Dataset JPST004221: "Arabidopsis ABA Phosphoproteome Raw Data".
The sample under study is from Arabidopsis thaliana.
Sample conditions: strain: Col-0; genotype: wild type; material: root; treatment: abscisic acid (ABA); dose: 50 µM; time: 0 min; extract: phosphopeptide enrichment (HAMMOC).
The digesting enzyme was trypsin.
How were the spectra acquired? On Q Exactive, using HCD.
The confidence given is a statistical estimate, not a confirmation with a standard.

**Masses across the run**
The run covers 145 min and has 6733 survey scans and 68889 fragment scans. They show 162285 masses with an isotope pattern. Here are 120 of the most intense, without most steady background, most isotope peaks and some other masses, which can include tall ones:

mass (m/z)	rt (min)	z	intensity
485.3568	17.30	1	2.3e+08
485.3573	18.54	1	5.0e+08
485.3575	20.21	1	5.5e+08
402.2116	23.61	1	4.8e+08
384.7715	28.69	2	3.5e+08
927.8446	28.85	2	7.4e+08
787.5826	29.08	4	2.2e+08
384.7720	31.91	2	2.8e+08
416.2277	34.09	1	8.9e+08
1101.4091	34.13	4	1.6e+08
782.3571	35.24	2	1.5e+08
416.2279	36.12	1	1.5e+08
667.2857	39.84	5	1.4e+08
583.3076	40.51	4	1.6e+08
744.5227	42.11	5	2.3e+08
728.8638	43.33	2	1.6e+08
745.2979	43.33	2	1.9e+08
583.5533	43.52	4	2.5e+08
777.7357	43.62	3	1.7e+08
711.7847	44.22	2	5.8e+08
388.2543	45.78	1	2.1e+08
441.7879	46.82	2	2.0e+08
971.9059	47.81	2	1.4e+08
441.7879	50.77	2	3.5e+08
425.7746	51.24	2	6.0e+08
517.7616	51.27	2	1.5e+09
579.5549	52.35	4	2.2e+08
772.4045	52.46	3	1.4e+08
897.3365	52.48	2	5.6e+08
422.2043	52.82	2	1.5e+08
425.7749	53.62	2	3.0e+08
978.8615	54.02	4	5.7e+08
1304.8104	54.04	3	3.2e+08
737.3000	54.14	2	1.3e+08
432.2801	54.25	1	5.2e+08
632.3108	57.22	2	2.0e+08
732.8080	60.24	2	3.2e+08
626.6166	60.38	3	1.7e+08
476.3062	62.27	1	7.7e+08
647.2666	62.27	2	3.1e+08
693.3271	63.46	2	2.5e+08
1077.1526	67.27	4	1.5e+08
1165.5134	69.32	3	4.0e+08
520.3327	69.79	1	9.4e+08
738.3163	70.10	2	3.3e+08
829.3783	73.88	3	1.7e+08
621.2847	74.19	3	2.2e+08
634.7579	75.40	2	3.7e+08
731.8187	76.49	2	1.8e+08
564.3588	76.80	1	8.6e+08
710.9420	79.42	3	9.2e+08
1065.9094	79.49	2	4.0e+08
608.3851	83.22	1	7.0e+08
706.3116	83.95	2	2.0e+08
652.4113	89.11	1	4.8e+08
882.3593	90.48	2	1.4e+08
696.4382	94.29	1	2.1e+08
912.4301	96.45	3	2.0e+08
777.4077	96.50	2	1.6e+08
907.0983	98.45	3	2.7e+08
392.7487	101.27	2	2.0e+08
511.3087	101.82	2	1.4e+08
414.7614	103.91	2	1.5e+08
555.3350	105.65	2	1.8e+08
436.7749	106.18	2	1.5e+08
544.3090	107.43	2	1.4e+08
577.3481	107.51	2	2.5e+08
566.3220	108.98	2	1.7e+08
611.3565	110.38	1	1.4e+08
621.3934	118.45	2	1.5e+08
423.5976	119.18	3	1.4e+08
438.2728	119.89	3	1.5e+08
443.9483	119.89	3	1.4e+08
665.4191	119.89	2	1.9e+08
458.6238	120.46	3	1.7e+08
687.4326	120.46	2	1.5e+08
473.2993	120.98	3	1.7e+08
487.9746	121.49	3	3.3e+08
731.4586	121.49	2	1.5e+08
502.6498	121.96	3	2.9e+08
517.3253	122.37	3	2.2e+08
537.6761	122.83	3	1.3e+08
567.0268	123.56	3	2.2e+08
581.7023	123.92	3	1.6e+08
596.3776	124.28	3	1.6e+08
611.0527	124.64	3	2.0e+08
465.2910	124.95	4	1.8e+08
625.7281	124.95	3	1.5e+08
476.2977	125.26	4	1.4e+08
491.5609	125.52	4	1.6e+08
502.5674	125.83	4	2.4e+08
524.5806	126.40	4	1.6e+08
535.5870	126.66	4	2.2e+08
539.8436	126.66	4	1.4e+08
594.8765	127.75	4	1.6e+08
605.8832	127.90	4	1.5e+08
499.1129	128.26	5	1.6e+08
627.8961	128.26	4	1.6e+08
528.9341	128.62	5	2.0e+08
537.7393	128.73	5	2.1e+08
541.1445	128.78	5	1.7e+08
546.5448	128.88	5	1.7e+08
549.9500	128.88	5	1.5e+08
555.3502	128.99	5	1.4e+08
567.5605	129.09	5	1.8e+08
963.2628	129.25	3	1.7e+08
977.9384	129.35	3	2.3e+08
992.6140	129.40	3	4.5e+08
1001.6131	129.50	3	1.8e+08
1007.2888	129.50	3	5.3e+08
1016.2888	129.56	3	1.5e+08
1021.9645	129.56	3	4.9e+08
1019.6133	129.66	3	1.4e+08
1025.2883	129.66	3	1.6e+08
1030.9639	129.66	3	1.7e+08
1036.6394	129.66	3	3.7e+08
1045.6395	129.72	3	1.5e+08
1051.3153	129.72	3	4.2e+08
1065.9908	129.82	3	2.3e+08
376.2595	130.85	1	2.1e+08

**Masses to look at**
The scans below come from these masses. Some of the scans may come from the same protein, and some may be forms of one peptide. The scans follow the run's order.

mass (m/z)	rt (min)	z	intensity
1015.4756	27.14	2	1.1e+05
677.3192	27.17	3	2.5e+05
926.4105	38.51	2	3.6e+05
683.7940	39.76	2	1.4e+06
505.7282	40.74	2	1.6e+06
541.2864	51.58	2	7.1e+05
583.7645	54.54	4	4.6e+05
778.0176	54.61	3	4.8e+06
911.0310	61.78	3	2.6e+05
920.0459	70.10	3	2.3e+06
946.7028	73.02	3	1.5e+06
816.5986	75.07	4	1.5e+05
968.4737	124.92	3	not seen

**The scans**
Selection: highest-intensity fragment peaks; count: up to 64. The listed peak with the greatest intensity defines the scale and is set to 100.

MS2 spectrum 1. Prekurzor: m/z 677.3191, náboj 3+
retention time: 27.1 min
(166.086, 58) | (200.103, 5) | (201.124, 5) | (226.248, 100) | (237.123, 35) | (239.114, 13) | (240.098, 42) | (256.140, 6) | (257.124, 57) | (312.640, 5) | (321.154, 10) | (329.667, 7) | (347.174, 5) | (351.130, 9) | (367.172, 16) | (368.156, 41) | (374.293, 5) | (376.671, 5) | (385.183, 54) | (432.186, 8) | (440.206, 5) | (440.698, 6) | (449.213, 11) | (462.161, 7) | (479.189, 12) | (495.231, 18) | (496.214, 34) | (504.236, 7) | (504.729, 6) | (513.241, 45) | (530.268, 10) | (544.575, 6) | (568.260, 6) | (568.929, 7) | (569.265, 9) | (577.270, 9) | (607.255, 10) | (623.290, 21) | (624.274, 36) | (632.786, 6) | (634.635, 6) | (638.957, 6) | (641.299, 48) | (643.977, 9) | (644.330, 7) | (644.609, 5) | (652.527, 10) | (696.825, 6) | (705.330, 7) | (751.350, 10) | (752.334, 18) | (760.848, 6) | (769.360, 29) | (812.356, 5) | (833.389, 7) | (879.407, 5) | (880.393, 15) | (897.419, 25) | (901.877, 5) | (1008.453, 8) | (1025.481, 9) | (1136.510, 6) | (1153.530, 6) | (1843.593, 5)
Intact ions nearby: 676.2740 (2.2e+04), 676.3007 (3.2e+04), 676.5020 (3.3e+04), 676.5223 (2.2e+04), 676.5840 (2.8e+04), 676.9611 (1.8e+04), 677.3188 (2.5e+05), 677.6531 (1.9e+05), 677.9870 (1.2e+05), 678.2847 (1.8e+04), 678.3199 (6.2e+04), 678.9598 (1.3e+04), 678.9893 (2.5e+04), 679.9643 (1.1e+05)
Fragment annotation:
y1: 166.086
internal QA: 200.103
y2: 237.123
b2-18: 239.114
b2-17: 240.098
b2: 257.124
y3-18: 347.174
b3-18: 367.172
b3-17: 368.156
b3: 385.183
b4-18: 495.231
b4-17: 496.214
b4: 513.241
b5-18: 623.290
b5-17: 624.274
y15^3: 634.635
b5: 641.299
b6-18: 751.350
b6-17: 752.334
b6: 769.360
b7-18: 879.407
b7-17: 880.393
b7: 897.419
b8-17: 1008.453
b8: 1025.481
b9-17: 1136.510
b9: 1153.530
Peptide: QQQQQQQQQQQQQQAF
How sure: 0.99
Runners-up: none found
Protein: SWI/SNF complex subunit SWI3C (SWI3C, Q9XI07)

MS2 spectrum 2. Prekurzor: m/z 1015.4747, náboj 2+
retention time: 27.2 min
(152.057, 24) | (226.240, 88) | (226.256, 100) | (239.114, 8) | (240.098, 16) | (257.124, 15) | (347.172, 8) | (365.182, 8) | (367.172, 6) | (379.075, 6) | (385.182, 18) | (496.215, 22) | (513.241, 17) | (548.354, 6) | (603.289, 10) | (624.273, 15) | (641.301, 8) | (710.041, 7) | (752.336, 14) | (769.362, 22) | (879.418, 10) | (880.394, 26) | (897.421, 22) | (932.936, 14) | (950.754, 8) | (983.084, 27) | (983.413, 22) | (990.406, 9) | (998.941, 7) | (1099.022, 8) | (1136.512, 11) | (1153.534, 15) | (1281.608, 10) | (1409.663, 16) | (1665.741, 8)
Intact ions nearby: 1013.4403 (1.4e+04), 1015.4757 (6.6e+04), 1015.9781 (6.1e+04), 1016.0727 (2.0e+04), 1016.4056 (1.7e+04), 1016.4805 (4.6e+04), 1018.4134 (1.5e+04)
The same neutral mass as scan 1, at another charge and at about the same time. Shared peaks include scan 1's b2, b3, b4, b5, b6, b7 and b9.
Fragment annotation:
b2-18: 239.114
b2-17: 240.098
b2: 257.124
y3-18: 347.172
y3: 365.182
b3-18: 367.172
b3: 385.182
b4-17: 496.215
b4: 513.241
b5-17: 624.273
b5: 641.301
b6-17: 752.336
b6: 769.362
b7-18: 879.418
b7-17: 880.394
b7: 897.421
b9-17: 1136.512
b9: 1153.534
b10: 1281.608
b11: 1409.663
Peptide: QQQQQQQQQQQQQQAF
How sure: 0.99
Runners-up: none found
Protein: SWI/SNF complex subunit SWI3C (SWI3C, Q9XI07)

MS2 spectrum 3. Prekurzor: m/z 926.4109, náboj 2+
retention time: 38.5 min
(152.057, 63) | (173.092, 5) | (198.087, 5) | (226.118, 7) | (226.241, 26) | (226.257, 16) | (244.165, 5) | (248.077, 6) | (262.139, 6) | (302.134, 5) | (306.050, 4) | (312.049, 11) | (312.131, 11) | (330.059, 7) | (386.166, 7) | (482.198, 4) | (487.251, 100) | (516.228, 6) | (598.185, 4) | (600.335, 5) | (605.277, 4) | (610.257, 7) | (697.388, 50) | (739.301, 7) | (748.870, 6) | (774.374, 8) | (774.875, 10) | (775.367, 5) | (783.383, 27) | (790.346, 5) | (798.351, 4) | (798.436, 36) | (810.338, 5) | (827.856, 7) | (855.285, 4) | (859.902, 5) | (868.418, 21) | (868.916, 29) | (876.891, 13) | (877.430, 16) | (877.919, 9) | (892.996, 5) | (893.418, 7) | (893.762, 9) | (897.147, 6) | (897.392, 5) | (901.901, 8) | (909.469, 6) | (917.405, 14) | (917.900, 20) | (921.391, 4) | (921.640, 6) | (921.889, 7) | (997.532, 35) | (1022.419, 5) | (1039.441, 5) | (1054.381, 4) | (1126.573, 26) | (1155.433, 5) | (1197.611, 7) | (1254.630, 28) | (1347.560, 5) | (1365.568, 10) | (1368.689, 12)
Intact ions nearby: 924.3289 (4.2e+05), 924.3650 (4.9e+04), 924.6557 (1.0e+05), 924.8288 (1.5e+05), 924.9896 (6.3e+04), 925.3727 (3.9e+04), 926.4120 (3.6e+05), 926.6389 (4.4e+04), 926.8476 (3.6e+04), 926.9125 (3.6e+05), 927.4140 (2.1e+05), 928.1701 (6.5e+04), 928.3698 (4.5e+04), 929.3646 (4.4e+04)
Fragment annotation:
internal PQ: 226.118
y2: 262.139
b4-98: 386.166
y4: 487.251
b5: 598.185
y5: 600.335
y6: 697.388
y14^2: 748.870
y15-98^2: 783.383
y7: 798.436
b8: 855.285
y8-17: 909.469
precursor-18^2: 917.405
precursor-17^2: 917.900
y9: 997.532
b10: 1054.381
y10: 1126.573
b11: 1155.433
y11: 1197.611
y12: 1254.630
b13-18: 1347.560
b13: 1365.568
Peptide: TSS[Phospho]QNGAEAQTPLPQDK
How sure: 0.80
Runners-up: TS[Phospho]SQNGAEAQTPLPQDK, probability 0.10; T[Phospho]SSQNGAEAQTPLPQDK, probability 0.05
Protein: SWI/SNF complex subunit SWI3C (SWI3C, Q9XI07)

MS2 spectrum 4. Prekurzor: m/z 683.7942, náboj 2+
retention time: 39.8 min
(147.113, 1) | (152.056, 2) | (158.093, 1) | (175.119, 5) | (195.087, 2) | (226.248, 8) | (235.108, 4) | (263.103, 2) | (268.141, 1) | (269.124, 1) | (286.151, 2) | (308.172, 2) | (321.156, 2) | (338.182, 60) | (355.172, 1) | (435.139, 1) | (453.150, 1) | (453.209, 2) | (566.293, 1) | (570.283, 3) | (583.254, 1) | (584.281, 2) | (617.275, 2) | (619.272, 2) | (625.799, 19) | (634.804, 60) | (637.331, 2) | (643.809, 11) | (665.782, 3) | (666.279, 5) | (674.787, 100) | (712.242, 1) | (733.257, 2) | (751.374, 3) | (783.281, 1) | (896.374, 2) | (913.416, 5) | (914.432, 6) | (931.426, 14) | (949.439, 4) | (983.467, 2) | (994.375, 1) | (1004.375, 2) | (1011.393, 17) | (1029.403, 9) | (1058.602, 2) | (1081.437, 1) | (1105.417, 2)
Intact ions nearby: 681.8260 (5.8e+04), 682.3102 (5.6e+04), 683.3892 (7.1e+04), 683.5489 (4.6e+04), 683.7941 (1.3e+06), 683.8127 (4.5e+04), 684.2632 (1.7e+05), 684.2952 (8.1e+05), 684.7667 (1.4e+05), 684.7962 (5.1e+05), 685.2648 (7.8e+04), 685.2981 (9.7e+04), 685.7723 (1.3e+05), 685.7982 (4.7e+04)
Fragment annotation:
y1-17: 158.093
y1: 175.119
b2-18: 268.141
b2-17: 269.124
b2: 286.151
y2-17: 321.156
y2: 338.182
b3-98: 355.172
b3-18: 435.139
b3: 453.150
y3: 453.209
y4: 566.293
y9-98^2: 570.283
y9^2: 619.272
precursor-98^2: 634.804
y5: 637.331
precursor-18^2: 674.787
b5-18: 712.242
y6: 751.374
b6-18: 783.281
b7-18: 896.374
y7: 914.432
b8-98: 931.426
y8-98: 983.467
b8-18: 1011.393
b8: 1029.403
y8: 1081.437
Peptide: ERS[Phospho]YNALDYR
How sure: 0.99
Runners-up: none found
Protein: Exocyst complex component SEC15B (SEC15B, F4JHH5)

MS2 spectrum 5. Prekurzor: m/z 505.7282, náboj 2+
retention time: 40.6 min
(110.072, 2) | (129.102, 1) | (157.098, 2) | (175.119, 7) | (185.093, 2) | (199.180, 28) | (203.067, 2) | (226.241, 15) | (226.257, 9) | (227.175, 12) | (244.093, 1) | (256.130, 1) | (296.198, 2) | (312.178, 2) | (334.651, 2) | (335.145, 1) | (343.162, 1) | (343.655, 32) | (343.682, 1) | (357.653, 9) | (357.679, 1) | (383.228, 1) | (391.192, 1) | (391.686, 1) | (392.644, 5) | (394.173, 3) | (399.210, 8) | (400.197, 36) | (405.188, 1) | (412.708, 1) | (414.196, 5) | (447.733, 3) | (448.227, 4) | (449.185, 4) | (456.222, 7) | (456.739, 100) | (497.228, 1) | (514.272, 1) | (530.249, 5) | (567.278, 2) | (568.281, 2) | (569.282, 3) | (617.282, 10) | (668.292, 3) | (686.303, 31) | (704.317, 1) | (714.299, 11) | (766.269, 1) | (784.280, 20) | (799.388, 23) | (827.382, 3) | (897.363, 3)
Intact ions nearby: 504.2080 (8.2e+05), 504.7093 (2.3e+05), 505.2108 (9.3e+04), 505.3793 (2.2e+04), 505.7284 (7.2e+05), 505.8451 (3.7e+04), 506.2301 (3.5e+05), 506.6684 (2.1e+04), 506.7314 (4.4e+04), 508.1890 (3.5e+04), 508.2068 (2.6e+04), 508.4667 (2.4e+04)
Fragment annotation:
imm. H: 110.072
y1: 175.119
a2: 199.180
b2: 227.175
b3-98: 296.198
y2: 312.178
y6-98^2: 343.655
b4-98: 383.228
y6^2: 392.644
b3: 394.173
y3: 399.210
y7-98^2: 400.197
y7^2: 449.185
precursor-98^2: 456.739
b5-98: 514.272
y4: 530.249
y5: 617.282
y6-98: 686.303
y6-18: 766.269
y6: 784.280
y7-98: 799.388
y7: 897.363
Peptide: ILS[Phospho]SMSHR
How sure: 0.99
Runners-up: none found
Protein: Soluble inorganic pyrophosphatase 4 (PPA4, Q9LFF9)

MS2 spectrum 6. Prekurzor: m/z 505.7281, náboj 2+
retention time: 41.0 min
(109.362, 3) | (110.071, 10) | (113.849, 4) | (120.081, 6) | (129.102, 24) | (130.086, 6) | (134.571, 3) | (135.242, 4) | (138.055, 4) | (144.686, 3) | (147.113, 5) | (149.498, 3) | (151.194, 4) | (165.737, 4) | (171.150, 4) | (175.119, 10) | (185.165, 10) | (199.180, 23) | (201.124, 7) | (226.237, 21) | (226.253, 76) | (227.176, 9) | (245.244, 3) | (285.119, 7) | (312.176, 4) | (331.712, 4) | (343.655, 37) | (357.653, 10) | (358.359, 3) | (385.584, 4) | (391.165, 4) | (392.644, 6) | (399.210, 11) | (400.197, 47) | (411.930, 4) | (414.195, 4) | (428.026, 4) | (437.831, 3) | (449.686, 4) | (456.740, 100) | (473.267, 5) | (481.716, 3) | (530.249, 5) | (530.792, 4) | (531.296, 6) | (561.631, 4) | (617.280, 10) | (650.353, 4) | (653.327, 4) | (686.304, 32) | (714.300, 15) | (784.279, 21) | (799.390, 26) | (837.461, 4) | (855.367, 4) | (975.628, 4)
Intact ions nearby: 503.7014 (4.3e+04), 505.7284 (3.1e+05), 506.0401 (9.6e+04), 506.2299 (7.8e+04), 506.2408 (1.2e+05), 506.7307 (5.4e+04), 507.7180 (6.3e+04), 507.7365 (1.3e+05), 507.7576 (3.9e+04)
The same precursor as scan 5 and at about the same time. Shared peaks include scan 5's b2, y1, y2, y3, y4, y5, y6 and y6^2.
Fragment annotation:
imm. H: 110.071
y1: 175.119
a2: 199.180
b2: 227.176
y2: 312.176
y6-98^2: 343.655
y6^2: 392.644
y3: 399.210
y7-98^2: 400.197
precursor-98^2: 456.740
y4: 530.249
y5: 617.280
y6-98: 686.304
y6: 784.279
y7-98: 799.390
Peptide: ILS[Phospho]SMSHR
How sure: 0.98
Runners-up: none found
Protein: Soluble inorganic pyrophosphatase 4 (PPA4, Q9LFF9)

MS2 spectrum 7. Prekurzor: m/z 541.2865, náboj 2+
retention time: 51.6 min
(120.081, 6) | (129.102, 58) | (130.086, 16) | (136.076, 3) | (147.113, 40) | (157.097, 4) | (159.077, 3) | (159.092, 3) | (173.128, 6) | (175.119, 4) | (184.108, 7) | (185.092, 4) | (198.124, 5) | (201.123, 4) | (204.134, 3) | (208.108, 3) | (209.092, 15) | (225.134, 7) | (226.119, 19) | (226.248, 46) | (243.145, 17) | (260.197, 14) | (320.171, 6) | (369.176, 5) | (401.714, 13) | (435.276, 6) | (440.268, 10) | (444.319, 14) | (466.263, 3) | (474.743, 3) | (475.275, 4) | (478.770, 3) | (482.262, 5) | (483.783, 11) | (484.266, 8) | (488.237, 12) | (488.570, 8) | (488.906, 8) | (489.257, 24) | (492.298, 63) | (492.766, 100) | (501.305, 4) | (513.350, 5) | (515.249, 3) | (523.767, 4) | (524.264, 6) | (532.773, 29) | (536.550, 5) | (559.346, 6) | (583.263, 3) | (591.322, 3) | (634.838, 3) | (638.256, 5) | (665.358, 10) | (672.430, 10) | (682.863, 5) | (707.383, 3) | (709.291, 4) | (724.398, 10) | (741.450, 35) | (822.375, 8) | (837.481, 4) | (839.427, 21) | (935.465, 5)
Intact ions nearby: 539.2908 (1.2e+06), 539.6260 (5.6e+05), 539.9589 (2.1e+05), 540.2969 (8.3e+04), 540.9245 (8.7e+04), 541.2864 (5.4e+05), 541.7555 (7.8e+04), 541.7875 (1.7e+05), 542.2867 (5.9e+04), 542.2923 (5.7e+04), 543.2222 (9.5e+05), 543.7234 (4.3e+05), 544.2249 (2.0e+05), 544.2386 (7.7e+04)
Fragment annotation:
y1-18: 129.102
y1-17: 130.086
y1: 147.113
b2-18: 225.134
b2-17: 226.119
b2: 243.145
y2: 260.197
y8-98^2: 435.276
y4: 444.319
y8^2: 484.266
precursor-98^2: 492.298
precursor-17^2: 532.773
y5: 559.346
b5: 638.256
y6: 672.430
b6: 709.291
b7-98: 724.398
y7-98: 741.450
b7: 822.375
b8-98: 837.481
y7: 839.427
b8: 935.465
Peptide: NKS[Phospho]LDALIK
How sure: 0.99
Runners-up: none found
Protein: Exocyst complex component SEC15B (SEC15B, F4JHH5)

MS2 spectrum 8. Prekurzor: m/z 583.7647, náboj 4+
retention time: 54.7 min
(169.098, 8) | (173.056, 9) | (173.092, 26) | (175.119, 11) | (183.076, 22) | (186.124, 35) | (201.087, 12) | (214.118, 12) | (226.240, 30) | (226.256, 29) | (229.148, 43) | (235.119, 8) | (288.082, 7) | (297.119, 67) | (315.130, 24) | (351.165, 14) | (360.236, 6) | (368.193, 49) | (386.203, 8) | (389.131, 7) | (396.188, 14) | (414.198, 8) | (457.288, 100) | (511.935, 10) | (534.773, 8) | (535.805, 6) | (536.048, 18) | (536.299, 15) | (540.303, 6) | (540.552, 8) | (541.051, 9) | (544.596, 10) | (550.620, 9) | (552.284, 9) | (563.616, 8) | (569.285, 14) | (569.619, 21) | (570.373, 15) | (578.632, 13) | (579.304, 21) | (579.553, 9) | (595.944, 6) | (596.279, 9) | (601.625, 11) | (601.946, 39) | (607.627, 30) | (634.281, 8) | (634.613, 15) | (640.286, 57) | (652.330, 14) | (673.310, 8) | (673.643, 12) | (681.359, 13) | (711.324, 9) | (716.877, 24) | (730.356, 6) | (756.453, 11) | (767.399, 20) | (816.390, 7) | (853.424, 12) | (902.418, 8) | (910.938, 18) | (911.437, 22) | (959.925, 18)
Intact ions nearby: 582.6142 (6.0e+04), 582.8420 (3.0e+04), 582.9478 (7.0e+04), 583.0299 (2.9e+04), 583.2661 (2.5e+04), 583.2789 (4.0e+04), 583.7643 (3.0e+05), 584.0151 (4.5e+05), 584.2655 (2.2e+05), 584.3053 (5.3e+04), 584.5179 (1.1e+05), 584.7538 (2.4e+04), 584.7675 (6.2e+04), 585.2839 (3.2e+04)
Fragment annotation:
internal DG: 173.056
a2: 173.092
y1: 175.119
b2-18: 183.076
internal GK: 186.124
b2: 201.087
internal NV: 214.118
y4^2: 229.148
internal DGD: 288.082
b3-18: 297.119
b3: 315.130
y3: 360.236
a4: 386.203
internal DGDT: 389.131
b4-18: 396.188
b4: 414.198
y4: 457.288
y14^3: 544.596
y5: 570.373
y16^3: 601.946
y17^3: 640.286
y18^3: 673.310
y18^3 iso1: 673.643
y12-98^2: 681.359
y19^3: 711.324
y13-98^2: 716.877
y6: 756.453
y14-98^2: 767.399
y14^2: 816.390
y16-98^2: 853.424
y16^2: 902.418
y17-98^2: 910.938
y17-98^2 iso1: 911.437
y17^2: 959.925
Peptide: EANVDGDTAS[Phospho]QHEAAWLPGKR
How sure: 0.99
Runners-up: none found
Protein: Vacuolar fusion protein MON1 homolog (MON1, Q9SKN1)

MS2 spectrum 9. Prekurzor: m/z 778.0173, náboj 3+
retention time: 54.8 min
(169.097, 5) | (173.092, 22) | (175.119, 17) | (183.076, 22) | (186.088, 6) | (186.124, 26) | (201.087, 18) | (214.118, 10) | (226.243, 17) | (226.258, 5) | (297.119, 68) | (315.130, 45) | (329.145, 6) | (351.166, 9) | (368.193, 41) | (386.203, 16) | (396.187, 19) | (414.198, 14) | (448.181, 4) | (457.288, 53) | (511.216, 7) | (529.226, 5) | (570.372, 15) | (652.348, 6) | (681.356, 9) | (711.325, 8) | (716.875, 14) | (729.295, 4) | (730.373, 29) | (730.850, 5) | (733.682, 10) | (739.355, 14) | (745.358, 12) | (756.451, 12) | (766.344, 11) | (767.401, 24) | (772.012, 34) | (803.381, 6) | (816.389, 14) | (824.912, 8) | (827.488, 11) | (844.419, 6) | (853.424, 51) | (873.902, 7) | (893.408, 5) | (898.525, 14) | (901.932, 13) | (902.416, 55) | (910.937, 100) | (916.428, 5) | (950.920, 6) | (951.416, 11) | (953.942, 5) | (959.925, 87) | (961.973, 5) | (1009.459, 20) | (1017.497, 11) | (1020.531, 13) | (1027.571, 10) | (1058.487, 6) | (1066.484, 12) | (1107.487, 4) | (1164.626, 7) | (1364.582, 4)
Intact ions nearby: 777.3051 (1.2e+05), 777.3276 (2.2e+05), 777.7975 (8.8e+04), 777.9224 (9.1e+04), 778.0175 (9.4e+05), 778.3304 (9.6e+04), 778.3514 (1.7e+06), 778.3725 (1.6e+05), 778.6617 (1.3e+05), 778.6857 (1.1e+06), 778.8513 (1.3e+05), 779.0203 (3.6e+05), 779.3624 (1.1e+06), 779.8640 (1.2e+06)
The same neutral mass as scan 8, in a different charge state and at about the same time. Recurring here: that scan's y1, y4, y5, y6, y14^2, y16^2, y17^2 and y19^3.
Fragment annotation:
a2: 173.092
y1: 175.119
b2-18: 183.076
internal AN: 186.088
internal GK: 186.124
b2: 201.087
internal NV: 214.118
b3-18: 297.119
b3: 315.130
internal NVD: 329.145
a4: 386.203
b4-18: 396.187
b4: 414.198
y4: 457.288
b5-18: 511.216
b5: 529.226
y5: 570.372
y12-98^2: 681.356
y19^3: 711.325
y13-98^2: 716.875
precursor-98^3: 745.358
y6: 756.451
y14-98^2: 767.401
precursor-18^3: 772.012
y14^2: 816.389
y15-98^2: 824.912
y7: 827.488
y16-98^2: 853.424
y15^2: 873.902
y16-18^2: 893.408
y8: 898.525
y16^2: 902.416
y17-98^2: 910.937
y17-18^2: 950.920
y17-17^2: 951.416
y17^2: 959.925
y18^2: 1009.459
y19-98^2: 1017.497
y9: 1027.571
y19^2: 1066.484
y10: 1164.626
Peptide: EANVDGDTAS[Phospho]QHEAAWLPGKR
How sure: 0.99
Runners-up: none found
Protein: Vacuolar fusion protein MON1 homolog (MON1, Q9SKN1)

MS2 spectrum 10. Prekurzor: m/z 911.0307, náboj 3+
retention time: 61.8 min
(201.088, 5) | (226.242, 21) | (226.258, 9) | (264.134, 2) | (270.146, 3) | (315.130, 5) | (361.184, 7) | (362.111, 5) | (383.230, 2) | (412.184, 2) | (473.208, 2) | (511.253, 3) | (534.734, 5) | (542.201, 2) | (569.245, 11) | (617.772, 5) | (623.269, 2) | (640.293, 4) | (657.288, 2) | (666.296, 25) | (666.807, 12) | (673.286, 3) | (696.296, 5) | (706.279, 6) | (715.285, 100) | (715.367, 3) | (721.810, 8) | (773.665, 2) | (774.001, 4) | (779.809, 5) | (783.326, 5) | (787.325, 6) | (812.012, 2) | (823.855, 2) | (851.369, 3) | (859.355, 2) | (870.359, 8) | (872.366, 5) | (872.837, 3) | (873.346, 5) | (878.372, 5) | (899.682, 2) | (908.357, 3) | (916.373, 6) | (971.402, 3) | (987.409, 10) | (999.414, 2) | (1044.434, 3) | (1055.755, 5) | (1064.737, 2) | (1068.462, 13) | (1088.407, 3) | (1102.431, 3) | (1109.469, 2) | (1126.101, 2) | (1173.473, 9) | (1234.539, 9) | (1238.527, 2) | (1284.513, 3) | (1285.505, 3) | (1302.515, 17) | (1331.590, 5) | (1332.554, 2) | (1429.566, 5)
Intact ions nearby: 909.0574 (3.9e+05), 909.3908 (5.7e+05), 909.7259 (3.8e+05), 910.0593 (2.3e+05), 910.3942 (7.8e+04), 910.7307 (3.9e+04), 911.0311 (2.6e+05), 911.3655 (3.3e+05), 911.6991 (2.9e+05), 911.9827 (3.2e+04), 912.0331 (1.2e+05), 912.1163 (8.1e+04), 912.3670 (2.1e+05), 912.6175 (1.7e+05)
Fragment annotation:
b2: 201.088
b3: 315.130
y3: 361.184
internal PPS[Phospho]: 362.111
b4: 412.184
internal PVEM[Oxidation]: 473.208
b5: 511.253
y10^2: 534.734
y11-98^2: 569.245
y12-98^2: 617.772
b6-17: 623.269
b6: 640.293
y13-98^2: 666.296
internal PVEM[Oxidation]EA: 673.286
y6: 696.296
y13-18^2: 706.279
y13^2: 715.285
y14^2: 779.809
y7: 783.326
b7: 787.325
y16-98^2: 823.855
y8: 870.359
y16^2: 872.837
y16^2 iso1: 873.346
precursor-98^3: 878.372
y17^2: 908.357
b8: 916.373
y9: 971.402
b9: 987.409
b10: 1044.434
y10: 1068.462
b11-64: 1109.469
b11: 1173.473
y12-98: 1234.539
b12-18: 1284.513
b12: 1302.515
y13-98: 1331.590
y13: 1429.566
Peptide: AENPVEM[Oxidation]EAGEEPPS[Phospho]PTSSGYDGER
How sure: 0.99
Runners-up: none found
Protein: Vacuolar fusion protein MON1 homolog (MON1, Q9SKN1)

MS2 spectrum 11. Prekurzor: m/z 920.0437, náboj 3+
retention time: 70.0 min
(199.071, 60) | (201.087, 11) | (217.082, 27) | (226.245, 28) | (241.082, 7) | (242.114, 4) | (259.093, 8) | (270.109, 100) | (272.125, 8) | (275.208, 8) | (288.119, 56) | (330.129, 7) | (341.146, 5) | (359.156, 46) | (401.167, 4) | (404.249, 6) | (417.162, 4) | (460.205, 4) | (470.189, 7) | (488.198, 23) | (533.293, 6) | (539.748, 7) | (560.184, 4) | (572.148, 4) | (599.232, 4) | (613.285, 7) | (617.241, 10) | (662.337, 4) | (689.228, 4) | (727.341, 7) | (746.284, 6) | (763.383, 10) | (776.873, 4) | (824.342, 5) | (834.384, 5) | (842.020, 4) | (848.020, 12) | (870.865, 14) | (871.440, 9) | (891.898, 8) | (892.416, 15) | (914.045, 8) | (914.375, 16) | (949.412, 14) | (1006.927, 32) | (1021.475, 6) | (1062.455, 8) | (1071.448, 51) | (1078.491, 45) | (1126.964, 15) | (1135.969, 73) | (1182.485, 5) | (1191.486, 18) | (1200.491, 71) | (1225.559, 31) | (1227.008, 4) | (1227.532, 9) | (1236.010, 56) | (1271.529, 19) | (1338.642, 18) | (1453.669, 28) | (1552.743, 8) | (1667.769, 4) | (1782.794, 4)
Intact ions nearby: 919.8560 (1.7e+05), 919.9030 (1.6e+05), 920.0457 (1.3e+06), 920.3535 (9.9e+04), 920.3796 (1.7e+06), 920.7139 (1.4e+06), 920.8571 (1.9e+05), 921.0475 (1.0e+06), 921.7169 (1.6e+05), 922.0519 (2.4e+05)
Fragment annotation:
b2-18: 199.071
internal AE: 201.087
b2: 217.082
internal EE-18: 241.082
internal EE: 259.093
b3-18: 270.109
internal AAE: 272.125
y2: 275.208
b3: 288.119
internal AEE: 330.129
b4-18: 341.146
b4: 359.156
internal AAEE: 401.167
y3: 404.249
internal GEET: 417.162
a5: 460.205
b5-18: 470.189
b5: 488.198
y4: 533.293
y9^2: 539.748
b6-18: 599.232
y10^2: 613.285
b6: 617.241
y5: 662.337
y12^2: 727.341
b7: 746.284
y6: 763.383
y13^2: 776.873
y21^3: 824.342
y14^2: 834.384
y22^3: 848.020
y15^2: 891.898
precursor-18^3: 914.045
precursor-17^3: 914.375
y16^2: 949.412
y17^2: 1006.927
y8: 1021.475
y18^2: 1071.448
y9: 1078.491
y19-18^2: 1126.964
y19^2: 1135.969
y20-18^2: 1191.486
y20^2: 1200.491
y10: 1225.559
y21-18^2: 1227.008
y21^2: 1236.010
y22^2: 1271.529
y11: 1338.642
y12: 1453.669
y13: 1552.743
y14: 1667.769
y15: 1782.794
Peptide: DTAAEEEDDDDVDLFGEETEEEKK
How sure: 0.99
Runners-up: none found
Protein: Elongation factor 1-delta 2 (At2g18110, Q9SI20)

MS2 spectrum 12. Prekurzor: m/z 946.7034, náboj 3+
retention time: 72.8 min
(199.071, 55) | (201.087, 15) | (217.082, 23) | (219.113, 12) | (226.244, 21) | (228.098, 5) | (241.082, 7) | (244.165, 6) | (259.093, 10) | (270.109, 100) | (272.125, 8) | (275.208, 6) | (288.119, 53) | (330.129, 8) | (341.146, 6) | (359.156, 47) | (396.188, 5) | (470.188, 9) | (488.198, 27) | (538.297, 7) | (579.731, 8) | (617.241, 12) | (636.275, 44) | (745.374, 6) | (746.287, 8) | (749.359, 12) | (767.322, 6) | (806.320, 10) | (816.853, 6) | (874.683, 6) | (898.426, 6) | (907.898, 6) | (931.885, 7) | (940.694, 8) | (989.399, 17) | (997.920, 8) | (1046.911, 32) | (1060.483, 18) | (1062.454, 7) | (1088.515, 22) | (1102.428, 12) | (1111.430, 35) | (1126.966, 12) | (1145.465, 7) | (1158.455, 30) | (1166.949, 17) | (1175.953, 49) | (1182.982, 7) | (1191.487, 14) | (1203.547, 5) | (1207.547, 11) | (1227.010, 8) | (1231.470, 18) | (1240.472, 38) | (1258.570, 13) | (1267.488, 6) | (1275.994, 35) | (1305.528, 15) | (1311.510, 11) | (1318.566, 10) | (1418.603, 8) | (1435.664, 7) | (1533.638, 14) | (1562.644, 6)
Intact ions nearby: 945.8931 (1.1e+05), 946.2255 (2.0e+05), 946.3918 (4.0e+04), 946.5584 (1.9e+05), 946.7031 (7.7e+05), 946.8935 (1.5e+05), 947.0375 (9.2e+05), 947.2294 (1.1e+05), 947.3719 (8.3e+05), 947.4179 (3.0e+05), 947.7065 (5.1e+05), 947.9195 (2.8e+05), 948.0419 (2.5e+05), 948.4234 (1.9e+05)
Compared with scan 11, this peptide measures about 79.98 Da heavier. Shared peaks include that scan's b2, b3, b4, b5, b6, b7 and y2. Moved by the same mass, divided by the ion's charge: that scan's y9 to 1158.455, y9^2 to 579.731, y10 to 1305.528, y11 to 1418.603, y12 to 1533.638.
Fragment annotation:
b2-18: 199.071
internal AE: 201.087
b2: 217.082
internal EE-18: 241.082
internal EE: 259.093
b3-18: 270.109
internal AAE: 272.125
y2: 275.208
b3: 288.119
internal AEE: 330.129
b4-18: 341.146
b4: 359.156
b5-18: 470.188
b5: 488.198
y9^2: 579.731
b6: 617.241
y6-98: 745.374
b7: 746.287
y12^2: 767.322
y13^2: 816.853
y15^2: 931.885
precursor-18^3: 940.694
y16^2: 989.399
y17-98^2: 997.920
y17^2: 1046.911
y9-98: 1060.483
y18-18^2: 1102.428
y18^2: 1111.430
y19-98^2: 1126.966
y9: 1158.455
y19-18^2: 1166.949
y19^2: 1175.953
y20-98^2: 1191.487
y10-98: 1207.547
y21-98^2: 1227.010
y20-18^2: 1231.470
y20^2: 1240.472
y21-17^2: 1267.488
y21^2: 1275.994
y10: 1305.528
y22^2: 1311.510
y11: 1418.603
y12-98: 1435.664
y12: 1533.638
Peptide: DTAAEEEDDDDVDLFGEET[Phospho]EEEKK
How sure: 0.99
Runners-up: none found
Protein: Elongation factor 1-delta 2 (At2g18110, Q9SI20)

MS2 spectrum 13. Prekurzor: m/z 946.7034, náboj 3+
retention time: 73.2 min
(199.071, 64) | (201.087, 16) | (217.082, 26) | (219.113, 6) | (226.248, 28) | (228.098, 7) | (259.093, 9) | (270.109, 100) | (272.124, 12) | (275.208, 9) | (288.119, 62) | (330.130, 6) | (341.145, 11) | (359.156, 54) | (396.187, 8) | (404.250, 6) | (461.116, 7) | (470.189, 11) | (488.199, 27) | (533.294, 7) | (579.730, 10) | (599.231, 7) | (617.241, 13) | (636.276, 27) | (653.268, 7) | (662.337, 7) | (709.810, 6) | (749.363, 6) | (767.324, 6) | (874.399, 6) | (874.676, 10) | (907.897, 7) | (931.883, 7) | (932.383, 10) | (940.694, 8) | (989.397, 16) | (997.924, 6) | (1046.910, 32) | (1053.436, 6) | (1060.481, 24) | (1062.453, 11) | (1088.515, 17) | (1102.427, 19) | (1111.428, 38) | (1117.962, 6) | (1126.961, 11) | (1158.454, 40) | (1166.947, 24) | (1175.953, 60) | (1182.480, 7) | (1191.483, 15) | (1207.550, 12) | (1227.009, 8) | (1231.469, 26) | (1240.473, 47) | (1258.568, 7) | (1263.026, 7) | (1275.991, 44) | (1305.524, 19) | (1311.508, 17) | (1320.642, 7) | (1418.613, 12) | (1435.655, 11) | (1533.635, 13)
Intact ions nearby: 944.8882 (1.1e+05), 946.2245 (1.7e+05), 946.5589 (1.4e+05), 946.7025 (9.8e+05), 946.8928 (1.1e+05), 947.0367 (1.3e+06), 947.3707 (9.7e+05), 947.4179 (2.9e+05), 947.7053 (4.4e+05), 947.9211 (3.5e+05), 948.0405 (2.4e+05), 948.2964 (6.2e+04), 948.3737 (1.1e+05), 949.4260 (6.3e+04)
The same precursor as scan 12 and at about the same time. The peaks in common include scan 12's y15^2, y16^2, y17^2, y18^2, y19^2, y20^2, y21^2 and y22^2.
Fragment annotation:
b2-18: 199.071
internal AE: 201.087
b2: 217.082
internal EE: 259.093
b3-18: 270.109
internal AAE: 272.124
y2: 275.208
b3: 288.119
internal AEE: 330.130
b4-18: 341.145
b4: 359.156
y3: 404.250
internal DDDD: 461.116
b5-18: 470.189
b5: 488.199
y4: 533.294
y9^2: 579.730
b6-18: 599.231
b6: 617.241
y10^2: 653.268
y5: 662.337
y11^2: 709.810
y12^2: 767.324
y22^3: 874.676
y15^2: 931.883
y15^2 iso1: 932.383
precursor-18^3: 940.694
y16^2: 989.397
y17-98^2: 997.924
y17^2: 1046.910
y9-98: 1060.481
y18-18^2: 1102.427
y18^2: 1111.428
y19-98^2: 1126.961
y9: 1158.454
y19-18^2: 1166.947
y19^2: 1175.953
y20-98^2: 1191.483
y10-98: 1207.550
y21-98^2: 1227.009
y20-18^2: 1231.469
y20^2: 1240.473
y21^2: 1275.991
y10: 1305.524
y22^2: 1311.508
y11-98: 1320.642
y11: 1418.613
y12-98: 1435.655
y12: 1533.635
Peptide: DTAAEEEDDDDVDLFGEET[Phospho]EEEKK
How sure: 0.99
Runners-up: none found
Protein: Elongation factor 1-delta 2 (At2g18110, Q9SI20)

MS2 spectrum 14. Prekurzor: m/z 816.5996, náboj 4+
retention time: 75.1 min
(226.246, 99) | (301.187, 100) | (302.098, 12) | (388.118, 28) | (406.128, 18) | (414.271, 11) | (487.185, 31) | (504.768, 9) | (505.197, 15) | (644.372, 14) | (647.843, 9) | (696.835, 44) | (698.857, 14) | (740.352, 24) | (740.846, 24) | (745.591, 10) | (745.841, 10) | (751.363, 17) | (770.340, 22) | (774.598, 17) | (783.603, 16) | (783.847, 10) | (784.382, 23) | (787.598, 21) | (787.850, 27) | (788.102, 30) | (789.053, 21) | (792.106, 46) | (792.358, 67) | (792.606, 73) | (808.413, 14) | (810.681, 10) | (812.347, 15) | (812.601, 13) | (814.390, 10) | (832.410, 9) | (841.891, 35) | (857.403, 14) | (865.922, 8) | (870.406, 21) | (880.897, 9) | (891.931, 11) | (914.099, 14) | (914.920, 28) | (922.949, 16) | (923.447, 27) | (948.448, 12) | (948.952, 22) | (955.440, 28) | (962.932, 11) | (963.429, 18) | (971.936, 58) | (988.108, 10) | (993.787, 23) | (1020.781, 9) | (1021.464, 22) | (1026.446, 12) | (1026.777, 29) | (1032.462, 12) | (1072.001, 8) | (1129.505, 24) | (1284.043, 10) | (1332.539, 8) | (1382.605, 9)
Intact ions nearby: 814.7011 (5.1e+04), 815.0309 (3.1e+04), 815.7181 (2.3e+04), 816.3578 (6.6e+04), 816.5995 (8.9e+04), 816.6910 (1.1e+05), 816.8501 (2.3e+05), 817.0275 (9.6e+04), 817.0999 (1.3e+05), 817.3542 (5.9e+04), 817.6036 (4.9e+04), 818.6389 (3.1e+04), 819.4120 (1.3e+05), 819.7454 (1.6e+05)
Fragment annotation:
y3: 301.187
b3: 302.098
y4: 414.271
y9^2: 504.768
y12^2: 647.843
y21^3: 751.363
y15^2: 784.382
y22^3: 789.053
precursor-98^4: 792.106
precursor-98^4 iso1: 792.358
precursor-98^4 iso2: 792.606
precursor-17^4: 812.347
precursor-17^4 iso1: 812.601
y16^2: 841.891
y24^3: 870.406
y18^2: 948.448
y18^2 iso1: 948.952
y27^3: 988.108
y28^3: 1026.446
y28^3 iso1: 1026.777
b25^2: 1332.539
Peptide: ADDGS[Phospho]EDEIREANVDGDTASQHEAAWLPGK
How sure: 0.90
Runners-up: none found
Protein: Vacuolar fusion protein MON1 homolog (MON1, Q9SKN1)

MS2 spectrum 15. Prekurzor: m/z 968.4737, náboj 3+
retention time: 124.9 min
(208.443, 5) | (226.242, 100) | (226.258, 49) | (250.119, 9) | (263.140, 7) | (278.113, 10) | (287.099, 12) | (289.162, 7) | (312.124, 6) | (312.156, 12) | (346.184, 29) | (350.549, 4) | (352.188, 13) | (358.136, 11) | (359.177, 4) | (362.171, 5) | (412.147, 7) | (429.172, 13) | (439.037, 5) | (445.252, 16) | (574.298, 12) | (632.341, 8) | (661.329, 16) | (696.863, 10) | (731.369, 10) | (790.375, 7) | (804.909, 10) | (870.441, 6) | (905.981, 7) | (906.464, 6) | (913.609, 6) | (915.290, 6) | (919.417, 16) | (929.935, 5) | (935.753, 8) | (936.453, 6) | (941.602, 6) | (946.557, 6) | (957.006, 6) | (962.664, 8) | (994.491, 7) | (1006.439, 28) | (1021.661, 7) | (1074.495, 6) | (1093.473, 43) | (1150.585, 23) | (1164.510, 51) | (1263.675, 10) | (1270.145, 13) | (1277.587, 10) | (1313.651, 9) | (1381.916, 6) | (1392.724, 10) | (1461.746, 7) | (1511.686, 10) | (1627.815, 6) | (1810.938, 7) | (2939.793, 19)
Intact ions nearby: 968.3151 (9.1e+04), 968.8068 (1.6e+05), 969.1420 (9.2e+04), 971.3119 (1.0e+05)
Fragment annotation:
b3: 287.099
y2: 289.162
y3: 346.184
b4: 358.136
b5-17: 412.147
b5: 429.172
y4: 445.252
y5: 574.298
y6: 661.329
y7: 790.375
y8: 919.417
b11: 994.491
y9: 1006.439
y10: 1093.473
b13: 1150.585
y11: 1164.510
b14: 1263.675
y12: 1277.587
b15: 1392.724
b16-18: 1461.746
y14: 1511.686
b19: 1810.938
Peptide: DGNAAGPGQILGVLESFIASSEESEVGNR
How sure: 0.99
Runners-up: none found
Protein: N-terminal acetyltransferase B complex auxiliary subunit NAA25 (NAA25, F4KEY9)

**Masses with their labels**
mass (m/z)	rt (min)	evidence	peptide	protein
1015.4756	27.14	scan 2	QQQQQQQQQQQQQQAF	SWI3C
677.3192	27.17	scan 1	QQQQQQQQQQQQQQAF	SWI3C
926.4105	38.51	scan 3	TSS[Phospho]QNGAEAQTPLPQDK (site uncertain)	SWI3C
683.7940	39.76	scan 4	ERS[Phospho]YNALDYR	SEC15B
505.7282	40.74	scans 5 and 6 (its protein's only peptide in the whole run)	ILS[Phospho]SMSHR	PPA4 (rests on one peptide)
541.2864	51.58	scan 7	NKS[Phospho]LDALIK	SEC15B
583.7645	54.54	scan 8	EANVDGDTAS[Phospho]QHEAAWLPGKR	MON1
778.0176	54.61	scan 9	EANVDGDTAS[Phospho]QHEAAWLPGKR	MON1
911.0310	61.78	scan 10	AENPVEM[Oxidation]EAGEEPPS[Phospho]PTSSGYDGER	MON1
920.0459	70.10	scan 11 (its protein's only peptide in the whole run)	DTAAEEEDDDDVDLFGEETEEEKK	At2g18110 (rests on one peptide)
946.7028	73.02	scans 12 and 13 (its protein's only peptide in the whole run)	DTAAEEEDDDDVDLFGEET[Phospho]EEEKK	At2g18110 (rests on one peptide)
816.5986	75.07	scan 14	ADDGS[Phospho]EDEIREANVDGDTASQHEAAWLPGK	MON1
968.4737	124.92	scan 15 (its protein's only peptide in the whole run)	DGNAAGPGQILGVLESFIASSEESEVGNR	NAA25 (rests on one peptide)

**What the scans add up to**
- Scans 1, 2 and 3: 2 peptides of SWI/SNF complex subunit SWI3C (SWI3C, Q9XI07). These scans cover residues 562-578 and 726-741 of its 807 residues.
- Scans 4 and 7: 2 peptides of Exocyst complex component SEC15B (SEC15B, F4JHH5). These scans cover residues 733-742 and 773-781 of its 787 residues.
- Scans 8, 9, 10 and 14: 3 peptides of Vacuolar fusion protein MON1 homolog (MON1, Q9SKN1). These scans cover residues 99-123 and 135-165 of its 607 residues.